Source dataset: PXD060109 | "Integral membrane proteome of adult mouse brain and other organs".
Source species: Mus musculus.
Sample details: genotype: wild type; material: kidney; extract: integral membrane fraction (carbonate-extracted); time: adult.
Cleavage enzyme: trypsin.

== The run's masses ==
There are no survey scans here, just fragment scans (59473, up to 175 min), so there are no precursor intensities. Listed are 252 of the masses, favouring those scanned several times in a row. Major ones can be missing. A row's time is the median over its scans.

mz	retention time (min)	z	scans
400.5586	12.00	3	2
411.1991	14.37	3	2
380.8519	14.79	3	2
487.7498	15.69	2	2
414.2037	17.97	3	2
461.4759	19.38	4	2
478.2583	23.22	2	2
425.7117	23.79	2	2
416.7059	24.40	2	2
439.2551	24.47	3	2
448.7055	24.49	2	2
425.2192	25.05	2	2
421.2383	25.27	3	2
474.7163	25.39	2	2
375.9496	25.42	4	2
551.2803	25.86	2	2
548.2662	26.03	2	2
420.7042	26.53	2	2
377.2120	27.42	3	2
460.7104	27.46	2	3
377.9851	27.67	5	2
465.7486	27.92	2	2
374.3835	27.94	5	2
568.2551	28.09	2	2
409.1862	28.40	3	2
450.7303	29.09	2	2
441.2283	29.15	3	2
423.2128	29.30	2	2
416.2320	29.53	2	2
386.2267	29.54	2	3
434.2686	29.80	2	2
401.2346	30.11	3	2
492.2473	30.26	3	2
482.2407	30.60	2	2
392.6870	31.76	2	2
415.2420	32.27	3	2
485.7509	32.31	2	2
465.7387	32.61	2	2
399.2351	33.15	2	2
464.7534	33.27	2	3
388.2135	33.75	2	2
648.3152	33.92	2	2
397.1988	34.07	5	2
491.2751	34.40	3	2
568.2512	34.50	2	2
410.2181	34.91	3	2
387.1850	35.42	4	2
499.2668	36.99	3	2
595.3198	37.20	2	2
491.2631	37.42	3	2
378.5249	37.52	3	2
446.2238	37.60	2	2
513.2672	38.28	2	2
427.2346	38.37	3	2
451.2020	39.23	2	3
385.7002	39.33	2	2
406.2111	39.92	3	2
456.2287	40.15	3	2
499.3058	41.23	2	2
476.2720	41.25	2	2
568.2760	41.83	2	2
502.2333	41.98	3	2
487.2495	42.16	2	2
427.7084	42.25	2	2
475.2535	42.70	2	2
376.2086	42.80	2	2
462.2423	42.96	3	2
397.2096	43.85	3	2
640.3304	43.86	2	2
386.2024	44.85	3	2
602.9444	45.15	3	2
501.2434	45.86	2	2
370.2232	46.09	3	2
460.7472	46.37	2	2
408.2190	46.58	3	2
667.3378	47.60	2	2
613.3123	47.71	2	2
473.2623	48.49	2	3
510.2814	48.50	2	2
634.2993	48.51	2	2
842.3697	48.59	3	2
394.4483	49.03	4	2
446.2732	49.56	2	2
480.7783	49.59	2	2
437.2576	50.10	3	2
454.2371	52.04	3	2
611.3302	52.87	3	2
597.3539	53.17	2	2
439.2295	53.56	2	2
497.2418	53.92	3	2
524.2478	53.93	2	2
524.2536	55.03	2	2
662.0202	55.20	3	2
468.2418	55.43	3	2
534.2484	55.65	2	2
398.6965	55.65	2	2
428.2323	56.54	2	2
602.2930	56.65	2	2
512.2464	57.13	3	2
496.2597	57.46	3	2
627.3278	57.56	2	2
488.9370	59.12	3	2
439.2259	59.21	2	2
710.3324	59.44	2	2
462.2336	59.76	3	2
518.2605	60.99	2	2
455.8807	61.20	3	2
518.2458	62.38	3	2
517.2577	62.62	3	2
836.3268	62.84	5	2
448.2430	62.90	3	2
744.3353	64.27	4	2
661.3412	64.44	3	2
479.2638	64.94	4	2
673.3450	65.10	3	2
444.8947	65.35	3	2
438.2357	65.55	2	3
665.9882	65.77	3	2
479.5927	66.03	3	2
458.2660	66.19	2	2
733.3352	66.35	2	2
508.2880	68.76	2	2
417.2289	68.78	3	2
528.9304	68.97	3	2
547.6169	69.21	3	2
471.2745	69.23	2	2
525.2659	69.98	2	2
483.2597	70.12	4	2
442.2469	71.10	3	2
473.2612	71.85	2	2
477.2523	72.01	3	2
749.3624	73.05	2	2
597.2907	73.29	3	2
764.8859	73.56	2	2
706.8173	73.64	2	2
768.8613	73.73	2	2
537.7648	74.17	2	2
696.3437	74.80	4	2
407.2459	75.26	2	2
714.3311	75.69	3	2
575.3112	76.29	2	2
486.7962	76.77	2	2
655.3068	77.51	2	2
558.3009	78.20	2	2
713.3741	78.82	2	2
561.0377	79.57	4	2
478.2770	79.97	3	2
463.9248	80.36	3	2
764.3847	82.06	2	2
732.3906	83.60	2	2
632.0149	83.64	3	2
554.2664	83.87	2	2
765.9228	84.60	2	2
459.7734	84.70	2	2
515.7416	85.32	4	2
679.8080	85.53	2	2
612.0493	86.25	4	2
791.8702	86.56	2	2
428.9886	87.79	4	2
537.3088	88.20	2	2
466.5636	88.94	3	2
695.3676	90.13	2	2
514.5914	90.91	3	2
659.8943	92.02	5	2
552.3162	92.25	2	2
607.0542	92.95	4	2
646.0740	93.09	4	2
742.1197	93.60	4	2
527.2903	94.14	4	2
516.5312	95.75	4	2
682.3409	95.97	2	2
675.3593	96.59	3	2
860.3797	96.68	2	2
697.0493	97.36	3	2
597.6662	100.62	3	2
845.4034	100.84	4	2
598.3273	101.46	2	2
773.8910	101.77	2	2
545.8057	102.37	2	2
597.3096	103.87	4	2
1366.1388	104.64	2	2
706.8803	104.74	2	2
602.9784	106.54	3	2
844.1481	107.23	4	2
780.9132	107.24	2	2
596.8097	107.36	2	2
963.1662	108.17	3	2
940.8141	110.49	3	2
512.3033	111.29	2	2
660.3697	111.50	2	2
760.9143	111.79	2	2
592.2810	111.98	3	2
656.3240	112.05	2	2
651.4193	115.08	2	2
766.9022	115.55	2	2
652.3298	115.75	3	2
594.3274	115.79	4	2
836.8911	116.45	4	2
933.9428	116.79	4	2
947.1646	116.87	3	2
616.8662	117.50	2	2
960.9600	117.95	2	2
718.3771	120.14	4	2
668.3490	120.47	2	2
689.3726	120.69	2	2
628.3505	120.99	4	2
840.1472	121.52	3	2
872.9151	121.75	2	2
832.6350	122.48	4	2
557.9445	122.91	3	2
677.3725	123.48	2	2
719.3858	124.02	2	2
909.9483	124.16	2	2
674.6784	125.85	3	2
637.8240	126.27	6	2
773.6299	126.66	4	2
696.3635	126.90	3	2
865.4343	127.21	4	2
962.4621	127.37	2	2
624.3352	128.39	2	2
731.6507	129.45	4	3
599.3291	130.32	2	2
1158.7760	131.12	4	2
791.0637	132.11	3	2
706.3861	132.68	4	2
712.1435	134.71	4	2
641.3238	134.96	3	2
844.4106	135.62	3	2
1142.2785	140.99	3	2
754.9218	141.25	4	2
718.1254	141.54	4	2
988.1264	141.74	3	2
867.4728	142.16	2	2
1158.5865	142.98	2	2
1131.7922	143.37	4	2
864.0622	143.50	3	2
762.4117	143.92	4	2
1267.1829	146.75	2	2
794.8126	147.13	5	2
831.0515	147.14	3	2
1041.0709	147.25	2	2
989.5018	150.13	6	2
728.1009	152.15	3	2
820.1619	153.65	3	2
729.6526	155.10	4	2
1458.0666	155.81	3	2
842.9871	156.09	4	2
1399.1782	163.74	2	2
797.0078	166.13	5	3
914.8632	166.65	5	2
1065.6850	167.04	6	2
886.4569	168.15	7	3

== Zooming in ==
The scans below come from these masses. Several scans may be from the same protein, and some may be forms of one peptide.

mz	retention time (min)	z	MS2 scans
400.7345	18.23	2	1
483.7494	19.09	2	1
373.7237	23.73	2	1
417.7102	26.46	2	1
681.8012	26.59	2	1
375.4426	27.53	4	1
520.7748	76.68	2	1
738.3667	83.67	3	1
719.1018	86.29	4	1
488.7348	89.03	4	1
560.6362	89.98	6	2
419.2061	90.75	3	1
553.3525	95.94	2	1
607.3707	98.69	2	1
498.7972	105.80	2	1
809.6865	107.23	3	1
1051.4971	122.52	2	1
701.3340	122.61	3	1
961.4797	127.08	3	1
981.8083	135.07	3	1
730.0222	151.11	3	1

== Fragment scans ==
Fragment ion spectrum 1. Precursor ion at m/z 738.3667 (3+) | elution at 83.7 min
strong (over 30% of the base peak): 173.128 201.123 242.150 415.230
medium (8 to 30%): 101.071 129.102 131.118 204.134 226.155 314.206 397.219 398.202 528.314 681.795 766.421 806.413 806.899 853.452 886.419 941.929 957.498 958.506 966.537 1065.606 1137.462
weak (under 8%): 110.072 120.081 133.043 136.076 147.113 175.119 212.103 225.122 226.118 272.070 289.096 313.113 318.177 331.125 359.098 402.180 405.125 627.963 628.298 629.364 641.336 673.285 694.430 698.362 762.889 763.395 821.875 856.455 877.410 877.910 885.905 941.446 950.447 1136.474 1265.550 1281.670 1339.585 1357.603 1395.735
Shortlist:
#1 SILQC[+57.0215]SENSEVISHTIPNGK, probability 0.99
Assignments: imm Q at 101.071 | imm H at 110.072 | y1-H2O at 129.102 | imm C(cam) at 133.043 | y1 at 147.113 | a2 at 173.128 | b2 at 201.123 | y2 at 204.134 | PN internal at 212.103 | LQ internal at 242.150 | QC[+57.0215] internal at 289.096 | SEN-H2O internal at 313.113 | b3 at 314.206 | y3 at 318.177 | SEN internal at 331.125 | y4-H2O at 397.219 | y4-NH3 at 398.202 | LQC[+57.0215] internal at 402.180 | y4 at 415.230 | y5 at 528.314 | y6 at 629.364 | y12++ at 641.336 | y13++ at 698.362 | y14++ at 762.889 | y14++ iso1 at 763.395 | y7 at 766.421 | y8 at 853.452 | y16-H2O++ at 877.410 | y16-NH3++ at 877.910 | y16++ at 886.419 | y17-H2O++ at 941.446 | y17-NH3++ at 941.929 | y17++ at 950.447 | y9 at 966.537 | y10 at 1065.606 | y12 at 1281.670 | y13 at 1395.735

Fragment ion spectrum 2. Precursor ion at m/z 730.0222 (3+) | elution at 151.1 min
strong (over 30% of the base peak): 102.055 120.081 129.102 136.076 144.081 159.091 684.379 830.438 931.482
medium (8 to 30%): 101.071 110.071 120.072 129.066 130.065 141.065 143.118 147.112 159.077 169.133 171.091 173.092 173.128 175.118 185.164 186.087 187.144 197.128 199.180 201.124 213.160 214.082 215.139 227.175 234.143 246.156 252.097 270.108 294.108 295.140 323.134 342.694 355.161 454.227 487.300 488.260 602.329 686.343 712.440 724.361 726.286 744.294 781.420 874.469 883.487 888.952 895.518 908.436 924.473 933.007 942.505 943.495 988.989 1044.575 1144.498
Shortlist: no confident match

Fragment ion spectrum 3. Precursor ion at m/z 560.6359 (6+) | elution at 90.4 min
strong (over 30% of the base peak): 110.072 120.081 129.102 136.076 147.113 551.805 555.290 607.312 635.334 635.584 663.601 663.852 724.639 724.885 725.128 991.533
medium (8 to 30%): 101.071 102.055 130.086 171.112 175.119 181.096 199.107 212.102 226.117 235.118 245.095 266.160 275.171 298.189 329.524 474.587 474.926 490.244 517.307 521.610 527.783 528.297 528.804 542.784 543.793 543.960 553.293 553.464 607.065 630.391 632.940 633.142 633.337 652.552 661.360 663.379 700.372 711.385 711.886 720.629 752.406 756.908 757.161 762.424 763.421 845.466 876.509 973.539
Shortlist: not identified

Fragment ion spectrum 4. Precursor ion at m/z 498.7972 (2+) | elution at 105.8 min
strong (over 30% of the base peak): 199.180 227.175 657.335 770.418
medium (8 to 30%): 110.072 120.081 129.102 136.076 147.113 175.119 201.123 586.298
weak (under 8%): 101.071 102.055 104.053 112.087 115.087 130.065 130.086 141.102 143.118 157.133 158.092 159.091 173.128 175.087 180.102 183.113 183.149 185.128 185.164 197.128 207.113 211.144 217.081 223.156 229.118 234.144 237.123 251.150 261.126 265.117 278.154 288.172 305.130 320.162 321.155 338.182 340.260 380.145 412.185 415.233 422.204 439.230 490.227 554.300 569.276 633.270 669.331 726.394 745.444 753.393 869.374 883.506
Shortlist:
#1 LILAFTYR, probability 0.99
Assignments: imm R-NH3 at 112.087 | imm F at 120.081 | imm Y at 136.076 | LA-CO internal at 157.133 | y1-NH3 at 158.092 | y1 at 175.119 | LA internal at 185.128 | a2 at 199.180 | b2 at 227.175 | TY-CO internal at 237.123 | TY internal at 265.117 | AFT internal at 320.162 | y2-NH3 at 321.155 | y2 at 338.182 | b3 at 340.260 | FTY internal at 412.185 | y3-NH3 at 422.204 | y3 at 439.230 | y4-NH3 at 569.276 | y4 at 586.298 | y5 at 657.335 | y6-NH3 at 753.393 | y6 at 770.418 | y7 at 883.506

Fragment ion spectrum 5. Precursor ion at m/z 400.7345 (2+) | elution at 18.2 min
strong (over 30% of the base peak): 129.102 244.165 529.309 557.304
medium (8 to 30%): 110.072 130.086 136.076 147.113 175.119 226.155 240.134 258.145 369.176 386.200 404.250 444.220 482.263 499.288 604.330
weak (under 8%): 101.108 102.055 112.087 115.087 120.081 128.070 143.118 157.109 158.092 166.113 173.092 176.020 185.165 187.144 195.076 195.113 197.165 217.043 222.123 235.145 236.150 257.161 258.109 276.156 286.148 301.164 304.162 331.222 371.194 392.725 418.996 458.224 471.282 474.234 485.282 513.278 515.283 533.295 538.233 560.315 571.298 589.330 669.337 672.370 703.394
Shortlist:
#1 REGTIPK, probability 0.95
Assignments: imm K at 101.108 | imm E at 102.055 | imm R-NH3 at 112.087 | y1-H2O at 129.102 | y1-NH3 at 130.086 | y1 at 147.113 | y2-H2O at 226.155 | y2 at 244.165 | b2 at 286.148 | b4 at 444.220 | a5 at 529.309 | b5 at 557.304
Probably co-isolated: KQEIVAEKEK, charge 3, m/z 401.23; its peaks: b2 at 257.161 | y2 at 276.156 | y3 at 404.250 | b4 at 499.288 | y4 at 533.295 | y5 at 604.330 | y6 at 703.394

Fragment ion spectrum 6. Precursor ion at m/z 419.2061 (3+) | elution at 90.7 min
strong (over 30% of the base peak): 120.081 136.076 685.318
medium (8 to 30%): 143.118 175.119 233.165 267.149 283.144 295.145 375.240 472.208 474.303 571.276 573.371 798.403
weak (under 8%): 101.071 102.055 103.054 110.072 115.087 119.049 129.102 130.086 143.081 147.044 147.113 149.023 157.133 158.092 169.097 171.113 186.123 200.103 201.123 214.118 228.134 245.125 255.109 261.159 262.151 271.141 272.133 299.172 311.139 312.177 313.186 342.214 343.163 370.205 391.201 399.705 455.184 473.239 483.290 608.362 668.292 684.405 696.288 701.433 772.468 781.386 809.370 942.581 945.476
Shortlist:
#1 YFFINVC[+57.0215]HR, probability 0.99
Assignments: imm H at 110.072 | imm F at 120.081 | imm Y at 136.076 | y1-NH3 at 158.092 | y1 at 175.119 | NV-CO internal at 186.123 | NV internal at 214.118 | IN internal at 228.134 | FI-CO internal at 233.165 | FI internal at 261.159 | FF-CO internal at 267.149 | a2 at 283.144 | FF internal at 295.145 | b2 at 311.139 | y2 at 312.177 | y5++ at 343.163 | y6++ at 399.705 | y3-NH3 at 455.184 | y3 at 472.208 | y7++ at 473.239 | y4 at 571.276 | y5-NH3 at 668.292 | y5 at 685.318 | y6 at 798.403 | y7 at 945.476

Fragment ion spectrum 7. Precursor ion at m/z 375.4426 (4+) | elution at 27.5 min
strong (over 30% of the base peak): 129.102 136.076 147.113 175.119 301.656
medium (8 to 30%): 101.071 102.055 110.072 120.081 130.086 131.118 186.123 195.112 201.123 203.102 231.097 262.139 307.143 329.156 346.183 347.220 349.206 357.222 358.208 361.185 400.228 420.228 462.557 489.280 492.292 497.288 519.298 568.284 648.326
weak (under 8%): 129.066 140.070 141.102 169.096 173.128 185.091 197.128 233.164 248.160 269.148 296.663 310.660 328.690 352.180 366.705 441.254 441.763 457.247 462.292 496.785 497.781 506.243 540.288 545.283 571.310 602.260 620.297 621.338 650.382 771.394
Shortlist:
#1 LGKDGQEN[+0.9840]GHITTK, probability 0.95
Assignments: imm Q at 101.071 | imm E at 102.055 | imm H at 110.072 | y1-H2O at 129.102 | y1-NH3 at 130.086 | b3-H2O++ at 141.102 | y1 at 147.113 | y2 at 248.160 | y6++ at 328.690 | y3 at 349.206 | y4 at 462.292 | y13+++ at 462.557 | y9-NH3++ at 506.243 | y7 at 771.394

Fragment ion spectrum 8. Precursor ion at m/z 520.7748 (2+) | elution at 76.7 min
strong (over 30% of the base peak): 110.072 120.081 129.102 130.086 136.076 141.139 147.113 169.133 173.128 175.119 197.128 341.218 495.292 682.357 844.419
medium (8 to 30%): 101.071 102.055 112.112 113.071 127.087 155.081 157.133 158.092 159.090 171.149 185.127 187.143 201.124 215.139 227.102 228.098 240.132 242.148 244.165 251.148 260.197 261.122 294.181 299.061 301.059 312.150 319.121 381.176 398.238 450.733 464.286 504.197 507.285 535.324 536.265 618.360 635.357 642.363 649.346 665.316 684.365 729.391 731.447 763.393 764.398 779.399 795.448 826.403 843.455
Shortlist:
#1 GSTLM[+15.9949]AGFLK, probability 0.99
Assignments: imm F at 120.081 | y1-H2O at 129.102 | y1-NH3 at 130.086 | y1 at 147.113 | b3-H2O at 228.098 | y2 at 260.197 | y4 at 464.286 | y5 at 535.324 | y6-CH4SO at 618.360 | y6 at 682.357 | y7-CH4SO at 731.447 | y7 at 795.448

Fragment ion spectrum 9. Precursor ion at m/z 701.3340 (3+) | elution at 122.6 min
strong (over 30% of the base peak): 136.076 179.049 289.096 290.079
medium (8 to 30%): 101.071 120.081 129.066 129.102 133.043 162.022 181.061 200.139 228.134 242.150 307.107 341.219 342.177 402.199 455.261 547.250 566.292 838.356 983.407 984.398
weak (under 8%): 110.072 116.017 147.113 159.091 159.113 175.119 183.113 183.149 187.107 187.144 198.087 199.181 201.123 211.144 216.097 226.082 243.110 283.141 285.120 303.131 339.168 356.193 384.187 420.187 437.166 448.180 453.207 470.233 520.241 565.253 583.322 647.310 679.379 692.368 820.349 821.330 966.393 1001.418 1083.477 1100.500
Shortlist:
#1 VSNTYGTDYVQNLNLLQC[+57.0215], probability 0.99
Assignments: imm Q at 101.071 | imm C(cam) at 133.043 | imm Y at 136.076 | a2 at 159.113 | y1 at 179.049 | b2 at 187.107 | NT-H2O internal at 198.087 | VQ-CO internal at 200.139 | NT internal at 216.097 | VQ internal at 228.134 | LQ internal at 242.150 | QN internal at 243.110 | b3-H2O at 283.141 | SNT-H2O internal at 285.120 | y2-H2O at 289.096 | y2-NH3 at 290.079 | SNT internal at 303.131 | y2 at 307.107 | LNL internal at 341.219 | VQN internal at 342.177 | QNL internal at 356.193 | b4-H2O at 384.187 | b4 at 402.199 | y3 at 420.187 | YGTD internal at 437.166 | VQNL internal at 455.261 | QNLN internal at 470.233 | b5-H2O at 547.250 | b5 at 565.253 | y5 at 647.310 | b8-H2O at 820.349 | b8-NH3 at 821.330 | b8 at 838.356 | b9-H2O at 983.407 | b9-NH3 at 984.398 | b9 at 1001.418 | b10-NH3 at 1083.477 | b10 at 1100.500

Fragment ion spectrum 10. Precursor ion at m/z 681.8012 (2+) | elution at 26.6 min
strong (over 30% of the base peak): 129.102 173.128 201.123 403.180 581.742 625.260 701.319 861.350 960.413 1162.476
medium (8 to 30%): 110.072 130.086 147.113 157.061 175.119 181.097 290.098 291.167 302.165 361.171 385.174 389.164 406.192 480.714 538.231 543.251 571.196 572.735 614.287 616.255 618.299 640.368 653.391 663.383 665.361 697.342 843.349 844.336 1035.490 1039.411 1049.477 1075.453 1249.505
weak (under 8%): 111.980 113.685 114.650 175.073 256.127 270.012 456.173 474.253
Shortlist:
#1 LSSDVC[+57.0215]SAHDGSK, probability 0.99
Assignments: imm H at 110.072 | y1-H2O at 129.102 | y1-NH3 at 130.086 | y1 at 147.113 | SS-H2O internal at 157.061 | a2 at 173.128 | SS internal at 175.073 | b2 at 201.123 | SSD internal at 290.098 | y3 at 291.167 | b4-H2O at 385.174 | y4-NH3 at 389.164 | b4 at 403.180 | y4 at 406.192 | y9++ at 480.714 | y10++ at 538.231 | y5 at 543.251 | y11-H2O++ at 572.735 | y11++ at 581.742 | y6 at 614.287 | y12-H2O++ at 616.255 | y12++ at 625.260 | y7 at 701.319 | y8-H2O at 843.349 | y8 at 861.350 | y9 at 960.413 | y10 at 1075.453 | y11 at 1162.476 | y12 at 1249.505

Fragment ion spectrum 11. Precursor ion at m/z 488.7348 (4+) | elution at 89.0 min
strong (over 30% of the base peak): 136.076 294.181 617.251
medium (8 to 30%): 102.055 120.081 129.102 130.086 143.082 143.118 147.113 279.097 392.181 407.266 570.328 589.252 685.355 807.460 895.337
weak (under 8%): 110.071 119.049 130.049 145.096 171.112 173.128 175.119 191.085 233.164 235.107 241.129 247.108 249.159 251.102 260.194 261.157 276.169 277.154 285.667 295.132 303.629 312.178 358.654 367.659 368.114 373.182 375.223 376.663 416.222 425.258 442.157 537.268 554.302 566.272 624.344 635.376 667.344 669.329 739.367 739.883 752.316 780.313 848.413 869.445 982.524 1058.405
Shortlist: unassigned

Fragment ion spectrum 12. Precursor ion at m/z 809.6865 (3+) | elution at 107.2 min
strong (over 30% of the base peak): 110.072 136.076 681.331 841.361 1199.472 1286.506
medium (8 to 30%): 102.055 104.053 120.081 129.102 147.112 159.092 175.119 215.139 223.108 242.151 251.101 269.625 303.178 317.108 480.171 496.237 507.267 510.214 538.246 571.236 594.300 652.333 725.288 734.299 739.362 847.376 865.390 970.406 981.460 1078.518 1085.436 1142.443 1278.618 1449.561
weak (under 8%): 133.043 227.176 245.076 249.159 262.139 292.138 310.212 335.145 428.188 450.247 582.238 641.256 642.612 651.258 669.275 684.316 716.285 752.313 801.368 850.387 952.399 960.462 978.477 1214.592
Shortlist:
#1 YSDGDLTLIYSGGDEC[+57.0215]SSGFQR, probability 0.99
Assignments: imm E at 102.055 | imm F at 120.081 | imm C(cam) at 133.043 | imm Y at 136.076 | y1 at 175.119 | LT internal at 215.139 | a2 at 223.108 | LI internal at 227.176 | DE internal at 245.076 | b2 at 251.101 | y2 at 303.178 | SGGD internal at 317.108 | y3 at 450.247 | y4 at 507.267 | y5 at 594.300 | b6 at 651.258 | y6 at 681.331 | y13-H2O++ at 716.285 | y13++ at 725.288 | b7-H2O at 734.299 | b7 at 752.313 | y7 at 841.361 | b8-H2O at 847.376 | b8 at 865.390 | y8-H2O at 952.399 | b9-H2O at 960.462 | y8 at 970.406 | b9 at 978.477 | y9 at 1085.436 | y10 at 1142.443 | y11 at 1199.472 | y12 at 1286.506 | y13 at 1449.561
Probably co-isolated: MTVAHMWFDNQIHEADTTENQSGVSFDK, charge 4, m/z 810.36; its peaks: y1 at 147.112 | y2 at 262.139 | y4 at 496.237 | y6 at 652.333 | y7 at 739.362 | y9 at 981.460

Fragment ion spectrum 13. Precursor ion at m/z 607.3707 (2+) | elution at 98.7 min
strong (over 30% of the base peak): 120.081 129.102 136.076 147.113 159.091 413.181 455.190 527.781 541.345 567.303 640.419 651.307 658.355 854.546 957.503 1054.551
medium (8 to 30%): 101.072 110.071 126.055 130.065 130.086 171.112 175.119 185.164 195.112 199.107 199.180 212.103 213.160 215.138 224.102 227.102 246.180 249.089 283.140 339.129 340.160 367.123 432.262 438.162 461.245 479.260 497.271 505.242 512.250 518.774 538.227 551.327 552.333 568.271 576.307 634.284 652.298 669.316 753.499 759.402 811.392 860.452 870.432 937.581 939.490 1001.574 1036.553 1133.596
Shortlist:
#1 LVM[+15.9949]TLVPVGLR, probability 0.90
Assignments: y1 at 175.119 | a2 at 185.164 | b2 at 213.160 | b4 at 461.245 | y5 at 541.345 | y6 at 640.419 | y7 at 753.499 | y8 at 854.546 | y9-CH4SO at 937.581 | y9 at 1001.574
Probably co-isolated: DGPNALTPPPTTPEWVK, charge 3, m/z 607.31; its peaks: y1 at 147.113 | y2 at 246.180 | y3 at 432.262 | b5 at 455.190 | b6 at 568.271 | y5 at 658.355 | b7 at 669.316 | y6 at 759.402 | y7 at 860.452 | y8 at 957.503 | y9 at 1054.551

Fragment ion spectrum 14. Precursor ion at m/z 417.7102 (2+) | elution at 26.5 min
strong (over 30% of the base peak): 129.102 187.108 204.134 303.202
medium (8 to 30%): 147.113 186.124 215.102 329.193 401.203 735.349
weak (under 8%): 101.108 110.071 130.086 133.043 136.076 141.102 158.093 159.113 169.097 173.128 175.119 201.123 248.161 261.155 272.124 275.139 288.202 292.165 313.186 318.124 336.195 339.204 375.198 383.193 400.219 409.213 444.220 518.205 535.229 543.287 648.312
Shortlist:
#1 VSLC[+57.0215]NNK, probability 0.99
Assignments: imm K at 101.108 | y1-H2O at 129.102 | y1-NH3 at 130.086 | imm C(cam) at 133.043 | y1 at 147.113 | a2 at 159.113 | b2-H2O at 169.097 | b2 at 187.108 | y2 at 261.155 | y3 at 375.198 | y4-NH3 at 518.205 | y4 at 535.229 | y5 at 648.312 | y6 at 735.349

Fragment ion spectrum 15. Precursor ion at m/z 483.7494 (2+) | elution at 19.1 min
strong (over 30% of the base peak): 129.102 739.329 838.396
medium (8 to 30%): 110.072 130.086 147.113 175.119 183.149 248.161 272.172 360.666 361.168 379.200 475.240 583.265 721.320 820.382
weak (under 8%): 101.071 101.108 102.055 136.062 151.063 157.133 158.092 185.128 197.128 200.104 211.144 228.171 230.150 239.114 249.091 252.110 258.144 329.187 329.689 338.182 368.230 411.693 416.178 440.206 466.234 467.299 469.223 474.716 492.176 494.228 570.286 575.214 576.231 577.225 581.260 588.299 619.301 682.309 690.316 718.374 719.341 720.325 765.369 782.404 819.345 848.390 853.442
Shortlist:
#1 KVGTSDMTK, probability 0.99
Assignments: a1 at 101.108 | y1-H2O at 129.102 | y1-NH3 at 130.086 | y1 at 147.113 | b2-NH3 at 211.144 | b2 at 228.171 | y2-H2O at 230.150 | y2 at 248.161 | VGT internal at 258.144 | b4-H2O at 368.230 | y3 at 379.200 | parent-NH3++ at 475.240 | y4 at 494.228 | b6-H2O at 570.286 | y5 at 581.260 | b6 at 588.299 | y6 at 682.309 | b7 at 719.341 | y7-H2O at 721.320 | y7 at 739.329 | b8 at 820.382 | y8 at 838.396

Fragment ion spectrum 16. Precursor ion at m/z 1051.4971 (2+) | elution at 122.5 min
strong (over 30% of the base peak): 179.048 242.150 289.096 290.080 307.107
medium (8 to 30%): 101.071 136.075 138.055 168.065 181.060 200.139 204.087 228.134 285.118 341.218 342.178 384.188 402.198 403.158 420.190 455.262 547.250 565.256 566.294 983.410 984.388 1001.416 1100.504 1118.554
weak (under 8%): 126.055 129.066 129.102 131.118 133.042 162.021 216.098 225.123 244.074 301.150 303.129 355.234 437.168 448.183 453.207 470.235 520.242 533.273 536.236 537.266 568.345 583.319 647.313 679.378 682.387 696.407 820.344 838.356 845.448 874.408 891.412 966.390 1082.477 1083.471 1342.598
The same neutral mass as scan 9, in a different charge state and at about the same time. The peaks in common include scan 9's b5, b8, b9, b10, y1, y2, y3 and y5.
Shortlist:
#1 VSNTYGTDYVQNLNLLQC[+57.0215], probability 0.99
Assignments: imm Q at 101.071 | imm C(cam) at 133.042 | imm Y at 136.075 | y1 at 179.048 | VQ-CO internal at 200.139 | NT internal at 216.098 | VQ internal at 228.134 | LQ internal at 242.150 | SNT-H2O internal at 285.118 | y2-H2O at 289.096 | y2-NH3 at 290.080 | b3 at 301.150 | SNT internal at 303.129 | y2 at 307.107 | LNL internal at 341.218 | VQN internal at 342.178 | LLQ internal at 355.234 | b4-H2O at 384.188 | b4 at 402.198 | y3-NH3 at 403.158 | y3 at 420.190 | YGTD internal at 437.168 | VQNL internal at 455.262 | QNLN internal at 470.235 | y4 at 533.273 | a5 at 537.266 | b5-H2O at 547.250 | b5 at 565.256 | y5 at 647.313 | b8-H2O at 820.344 | b8 at 838.356 | b9-H2O at 983.410 | b9-NH3 at 984.388 | b9 at 1001.416 | b10-H2O at 1082.477 | b10-NH3 at 1083.471 | b10 at 1100.504 | b12 at 1342.598

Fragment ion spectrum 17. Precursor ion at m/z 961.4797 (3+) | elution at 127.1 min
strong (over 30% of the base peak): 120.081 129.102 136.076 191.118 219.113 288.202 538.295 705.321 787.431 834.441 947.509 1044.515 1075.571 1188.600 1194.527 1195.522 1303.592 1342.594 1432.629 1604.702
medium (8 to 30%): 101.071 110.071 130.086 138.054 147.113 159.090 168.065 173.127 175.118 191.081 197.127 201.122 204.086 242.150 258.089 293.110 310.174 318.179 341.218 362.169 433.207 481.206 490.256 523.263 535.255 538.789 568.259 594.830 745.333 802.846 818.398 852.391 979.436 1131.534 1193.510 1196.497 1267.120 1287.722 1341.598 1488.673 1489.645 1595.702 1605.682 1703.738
Shortlist:
#1 LSYKDQVLQLVYEN[+0.9840]GSPC[+57.0215]PSLSDLR, probability 0.95
Assignments: imm Q at 101.071 | imm Y at 136.076 | a2 at 173.127 | y1 at 175.118 | b2 at 201.122 | y2 at 288.202 | QVL internal at 341.218 | y4 at 490.256 | b9++ at 538.295 | b10++ at 594.830 | y7 at 787.431 | b7 at 834.441 | b8 at 947.509 | y9 at 1044.515 | b9 at 1075.571 | y10 at 1131.534 | b11 at 1287.722 | y12 at 1303.592 | y13 at 1432.629 | y14 at 1595.702

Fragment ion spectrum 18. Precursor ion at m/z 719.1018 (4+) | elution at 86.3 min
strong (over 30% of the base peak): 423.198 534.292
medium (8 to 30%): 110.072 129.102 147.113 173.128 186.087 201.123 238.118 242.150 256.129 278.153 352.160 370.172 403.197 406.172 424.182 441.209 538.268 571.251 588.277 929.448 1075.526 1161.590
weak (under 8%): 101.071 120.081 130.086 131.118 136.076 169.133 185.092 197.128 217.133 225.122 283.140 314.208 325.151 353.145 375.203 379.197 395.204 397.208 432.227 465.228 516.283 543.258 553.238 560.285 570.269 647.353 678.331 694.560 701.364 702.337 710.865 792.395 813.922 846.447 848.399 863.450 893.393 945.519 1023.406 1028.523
Relative to scan 1, this peptide measures about 660.30 Da heavier. The peaks in common include scan 1's b2, b3 and y1. Moved by the same mass, divided by the ion's charge: scan 1's y4 to 1075.526 (y10 here), y13++ to 1028.523 (y19++ here).
Shortlist:
#1 SILQC[+57.0215]SENSEVISHTIPN[+0.9840]GKSEDSIK, probability 0.90
Assignments: imm Q at 101.071 | imm H at 110.072 | y1-H2O at 129.102 | y1-NH3 at 130.086 | y1 at 147.113 | a2 at 173.128 | b2 at 201.123 | b3 at 314.208 | y7-NH3++ at 395.204 | y8++ at 432.227 | y10++ at 538.268 | y6 at 678.331 | y15++ at 813.922 | y8 at 863.450 | y25+++ at 929.448 | y19++ at 1028.523 | y10 at 1075.526

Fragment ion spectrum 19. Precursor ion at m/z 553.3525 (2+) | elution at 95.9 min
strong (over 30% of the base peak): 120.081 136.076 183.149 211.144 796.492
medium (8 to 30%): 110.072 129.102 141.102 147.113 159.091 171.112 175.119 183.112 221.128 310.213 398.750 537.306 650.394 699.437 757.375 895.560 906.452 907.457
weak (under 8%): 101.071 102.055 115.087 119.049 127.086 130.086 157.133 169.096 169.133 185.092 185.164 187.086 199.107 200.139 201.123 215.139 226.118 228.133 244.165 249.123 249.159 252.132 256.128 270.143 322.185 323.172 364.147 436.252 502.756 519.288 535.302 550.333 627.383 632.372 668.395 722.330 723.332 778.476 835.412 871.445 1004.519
Shortlist: unknown

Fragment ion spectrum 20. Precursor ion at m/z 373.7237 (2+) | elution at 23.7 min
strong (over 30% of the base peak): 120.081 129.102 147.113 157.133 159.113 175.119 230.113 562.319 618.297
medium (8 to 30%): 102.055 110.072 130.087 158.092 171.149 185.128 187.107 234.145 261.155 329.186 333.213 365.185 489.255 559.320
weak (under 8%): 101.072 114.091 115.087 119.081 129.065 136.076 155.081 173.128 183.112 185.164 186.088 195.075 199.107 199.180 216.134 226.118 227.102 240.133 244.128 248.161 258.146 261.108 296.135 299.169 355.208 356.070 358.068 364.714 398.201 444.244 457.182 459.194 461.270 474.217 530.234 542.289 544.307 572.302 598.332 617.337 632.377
Shortlist:
#1 AITQVSK, probability 0.98
Assignments: imm Q at 101.072 | y1-H2O at 129.102 | y1-NH3 at 130.087 | y1 at 147.113 | a2 at 157.133 | b2 at 185.128 | y2-H2O at 216.134 | y2 at 234.145 | y3 at 333.213 | y4-NH3 at 444.244 | y4 at 461.270 | y5-H2O at 544.307 | y5 at 562.319

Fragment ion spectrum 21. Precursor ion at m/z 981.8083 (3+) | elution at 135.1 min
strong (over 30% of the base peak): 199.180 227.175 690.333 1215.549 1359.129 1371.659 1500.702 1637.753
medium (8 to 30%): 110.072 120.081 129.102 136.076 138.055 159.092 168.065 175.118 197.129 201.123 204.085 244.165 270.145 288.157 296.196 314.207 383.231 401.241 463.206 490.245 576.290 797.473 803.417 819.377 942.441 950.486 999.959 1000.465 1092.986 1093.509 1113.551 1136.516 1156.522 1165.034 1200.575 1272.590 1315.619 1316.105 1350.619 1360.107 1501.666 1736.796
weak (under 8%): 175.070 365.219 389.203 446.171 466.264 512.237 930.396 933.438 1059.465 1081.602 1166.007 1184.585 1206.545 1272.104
Shortlist:
#1 LLSSLTGSWDFVHEGNSYFINLC[+57.0215]QR, probability 0.99
Assignments: imm H at 110.072 | imm F at 120.081 | imm Y at 136.076 | imm W at 159.092 | SS internal at 175.070 | y1 at 175.118 | a2 at 199.180 | LS internal at 201.123 | b2 at 227.175 | LSS-H2O internal at 270.145 | LSS internal at 288.157 | b3-H2O at 296.196 | b3 at 314.207 | b4-H2O at 383.231 | SSLT internal at 389.203 | b4 at 401.241 | y3 at 463.206 | y4 at 576.290 | y5 at 690.333 | y6 at 803.417 | y13++ at 819.377 | y15-H2O++ at 933.438 | y15++ at 942.441 | y7 at 950.486 | y16++ at 999.959 | y16++ iso1 at 1000.465 | y17++ at 1092.986 | y8 at 1113.551 | y18++ at 1136.516 | y19-NH3++ at 1156.522 | y19++ at 1165.034 | b21++ at 1184.585 | y9 at 1200.575 | y20-H2O++ at 1206.545 | y20++ at 1215.549 | y21++ at 1272.104 | y22++ at 1315.619 | y23-NH3++ at 1350.619 | y23++ at 1359.129 | y11 at 1371.659 | y12 at 1500.702 | y13 at 1637.753 | y14 at 1736.796

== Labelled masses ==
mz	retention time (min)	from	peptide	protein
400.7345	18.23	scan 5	REGTIPK	Igf2r
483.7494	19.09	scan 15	KVGTSDMTK	Igf2r
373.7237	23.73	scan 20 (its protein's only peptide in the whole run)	AITQVSK	Igfbp7 (rests on one peptide)
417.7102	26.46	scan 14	VSLC[+57.0215]NNK	Igf2r (or a close relative)
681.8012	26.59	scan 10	LSSDVC[+57.0215]SAHDGSK	Igf2r
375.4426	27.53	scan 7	LGKDGQEN[+0.9840]GHITTK	Igf2r
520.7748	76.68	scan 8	GSTLM[+15.9949]AGFLK	Slc5a3
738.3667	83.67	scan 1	SILQC[+57.0215]SENSEVISHTIPNGK	Slc5a3
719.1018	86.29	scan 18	SILQC[+57.0215]SENSEVISHTIPN[+0.9840]GKSEDSIK	Slc5a3
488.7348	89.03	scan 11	unlabelled	-
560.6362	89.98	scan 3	unlabelled	-
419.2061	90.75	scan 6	YFFINVC[+57.0215]HR	Igf2r
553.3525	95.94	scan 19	unlabelled	-
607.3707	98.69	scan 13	LVM[+15.9949]TLVPVGLR	Slc5a3
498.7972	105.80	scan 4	LILAFTYR	Slc5a3
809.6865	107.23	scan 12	YSDGDLTLIYSGGDEC[+57.0215]SSGFQR	Igf2r
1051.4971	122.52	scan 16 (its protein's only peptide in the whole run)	VSNTYGTDYVQNLNLLQC[+57.0215]	Mtnd4l (rests on one peptide)
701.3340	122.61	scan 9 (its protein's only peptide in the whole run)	VSNTYGTDYVQNLNLLQC[+57.0215]	Mtnd4l (rests on one peptide)
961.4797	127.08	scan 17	LSYKDQVLQLVYEN[+0.9840]GSPC[+57.0215]PSLSDLR	Igf2r
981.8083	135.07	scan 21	LLSSLTGSWDFVHEGNSYFINLC[+57.0215]QR	Igf2r
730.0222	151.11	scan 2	unlabelled	-

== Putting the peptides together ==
- Scans 1, 4, 8, 13 and 18: 5 peptides of Sodium/myo-inositol cotransporter (Slc5a3, Q9JKZ2). These scans cover residues 297-306, 354-364, 485-492 and 571-596 of its 718 residues.
- Scans 5, 6, 7, 10, 12, 14, 15, 17 and 21: 9 peptides of Cation-independent mannose-6-phosphate receptor (Igf2r, Q07113). These scans cover residues 288-294, 366-372, 400-421, 507-515, 1258-1270, 1574-1598, 2000-2024, 2199-2207 and 2371-2384 of its 2483 residues. 1 of the peptides could also come from a close relative.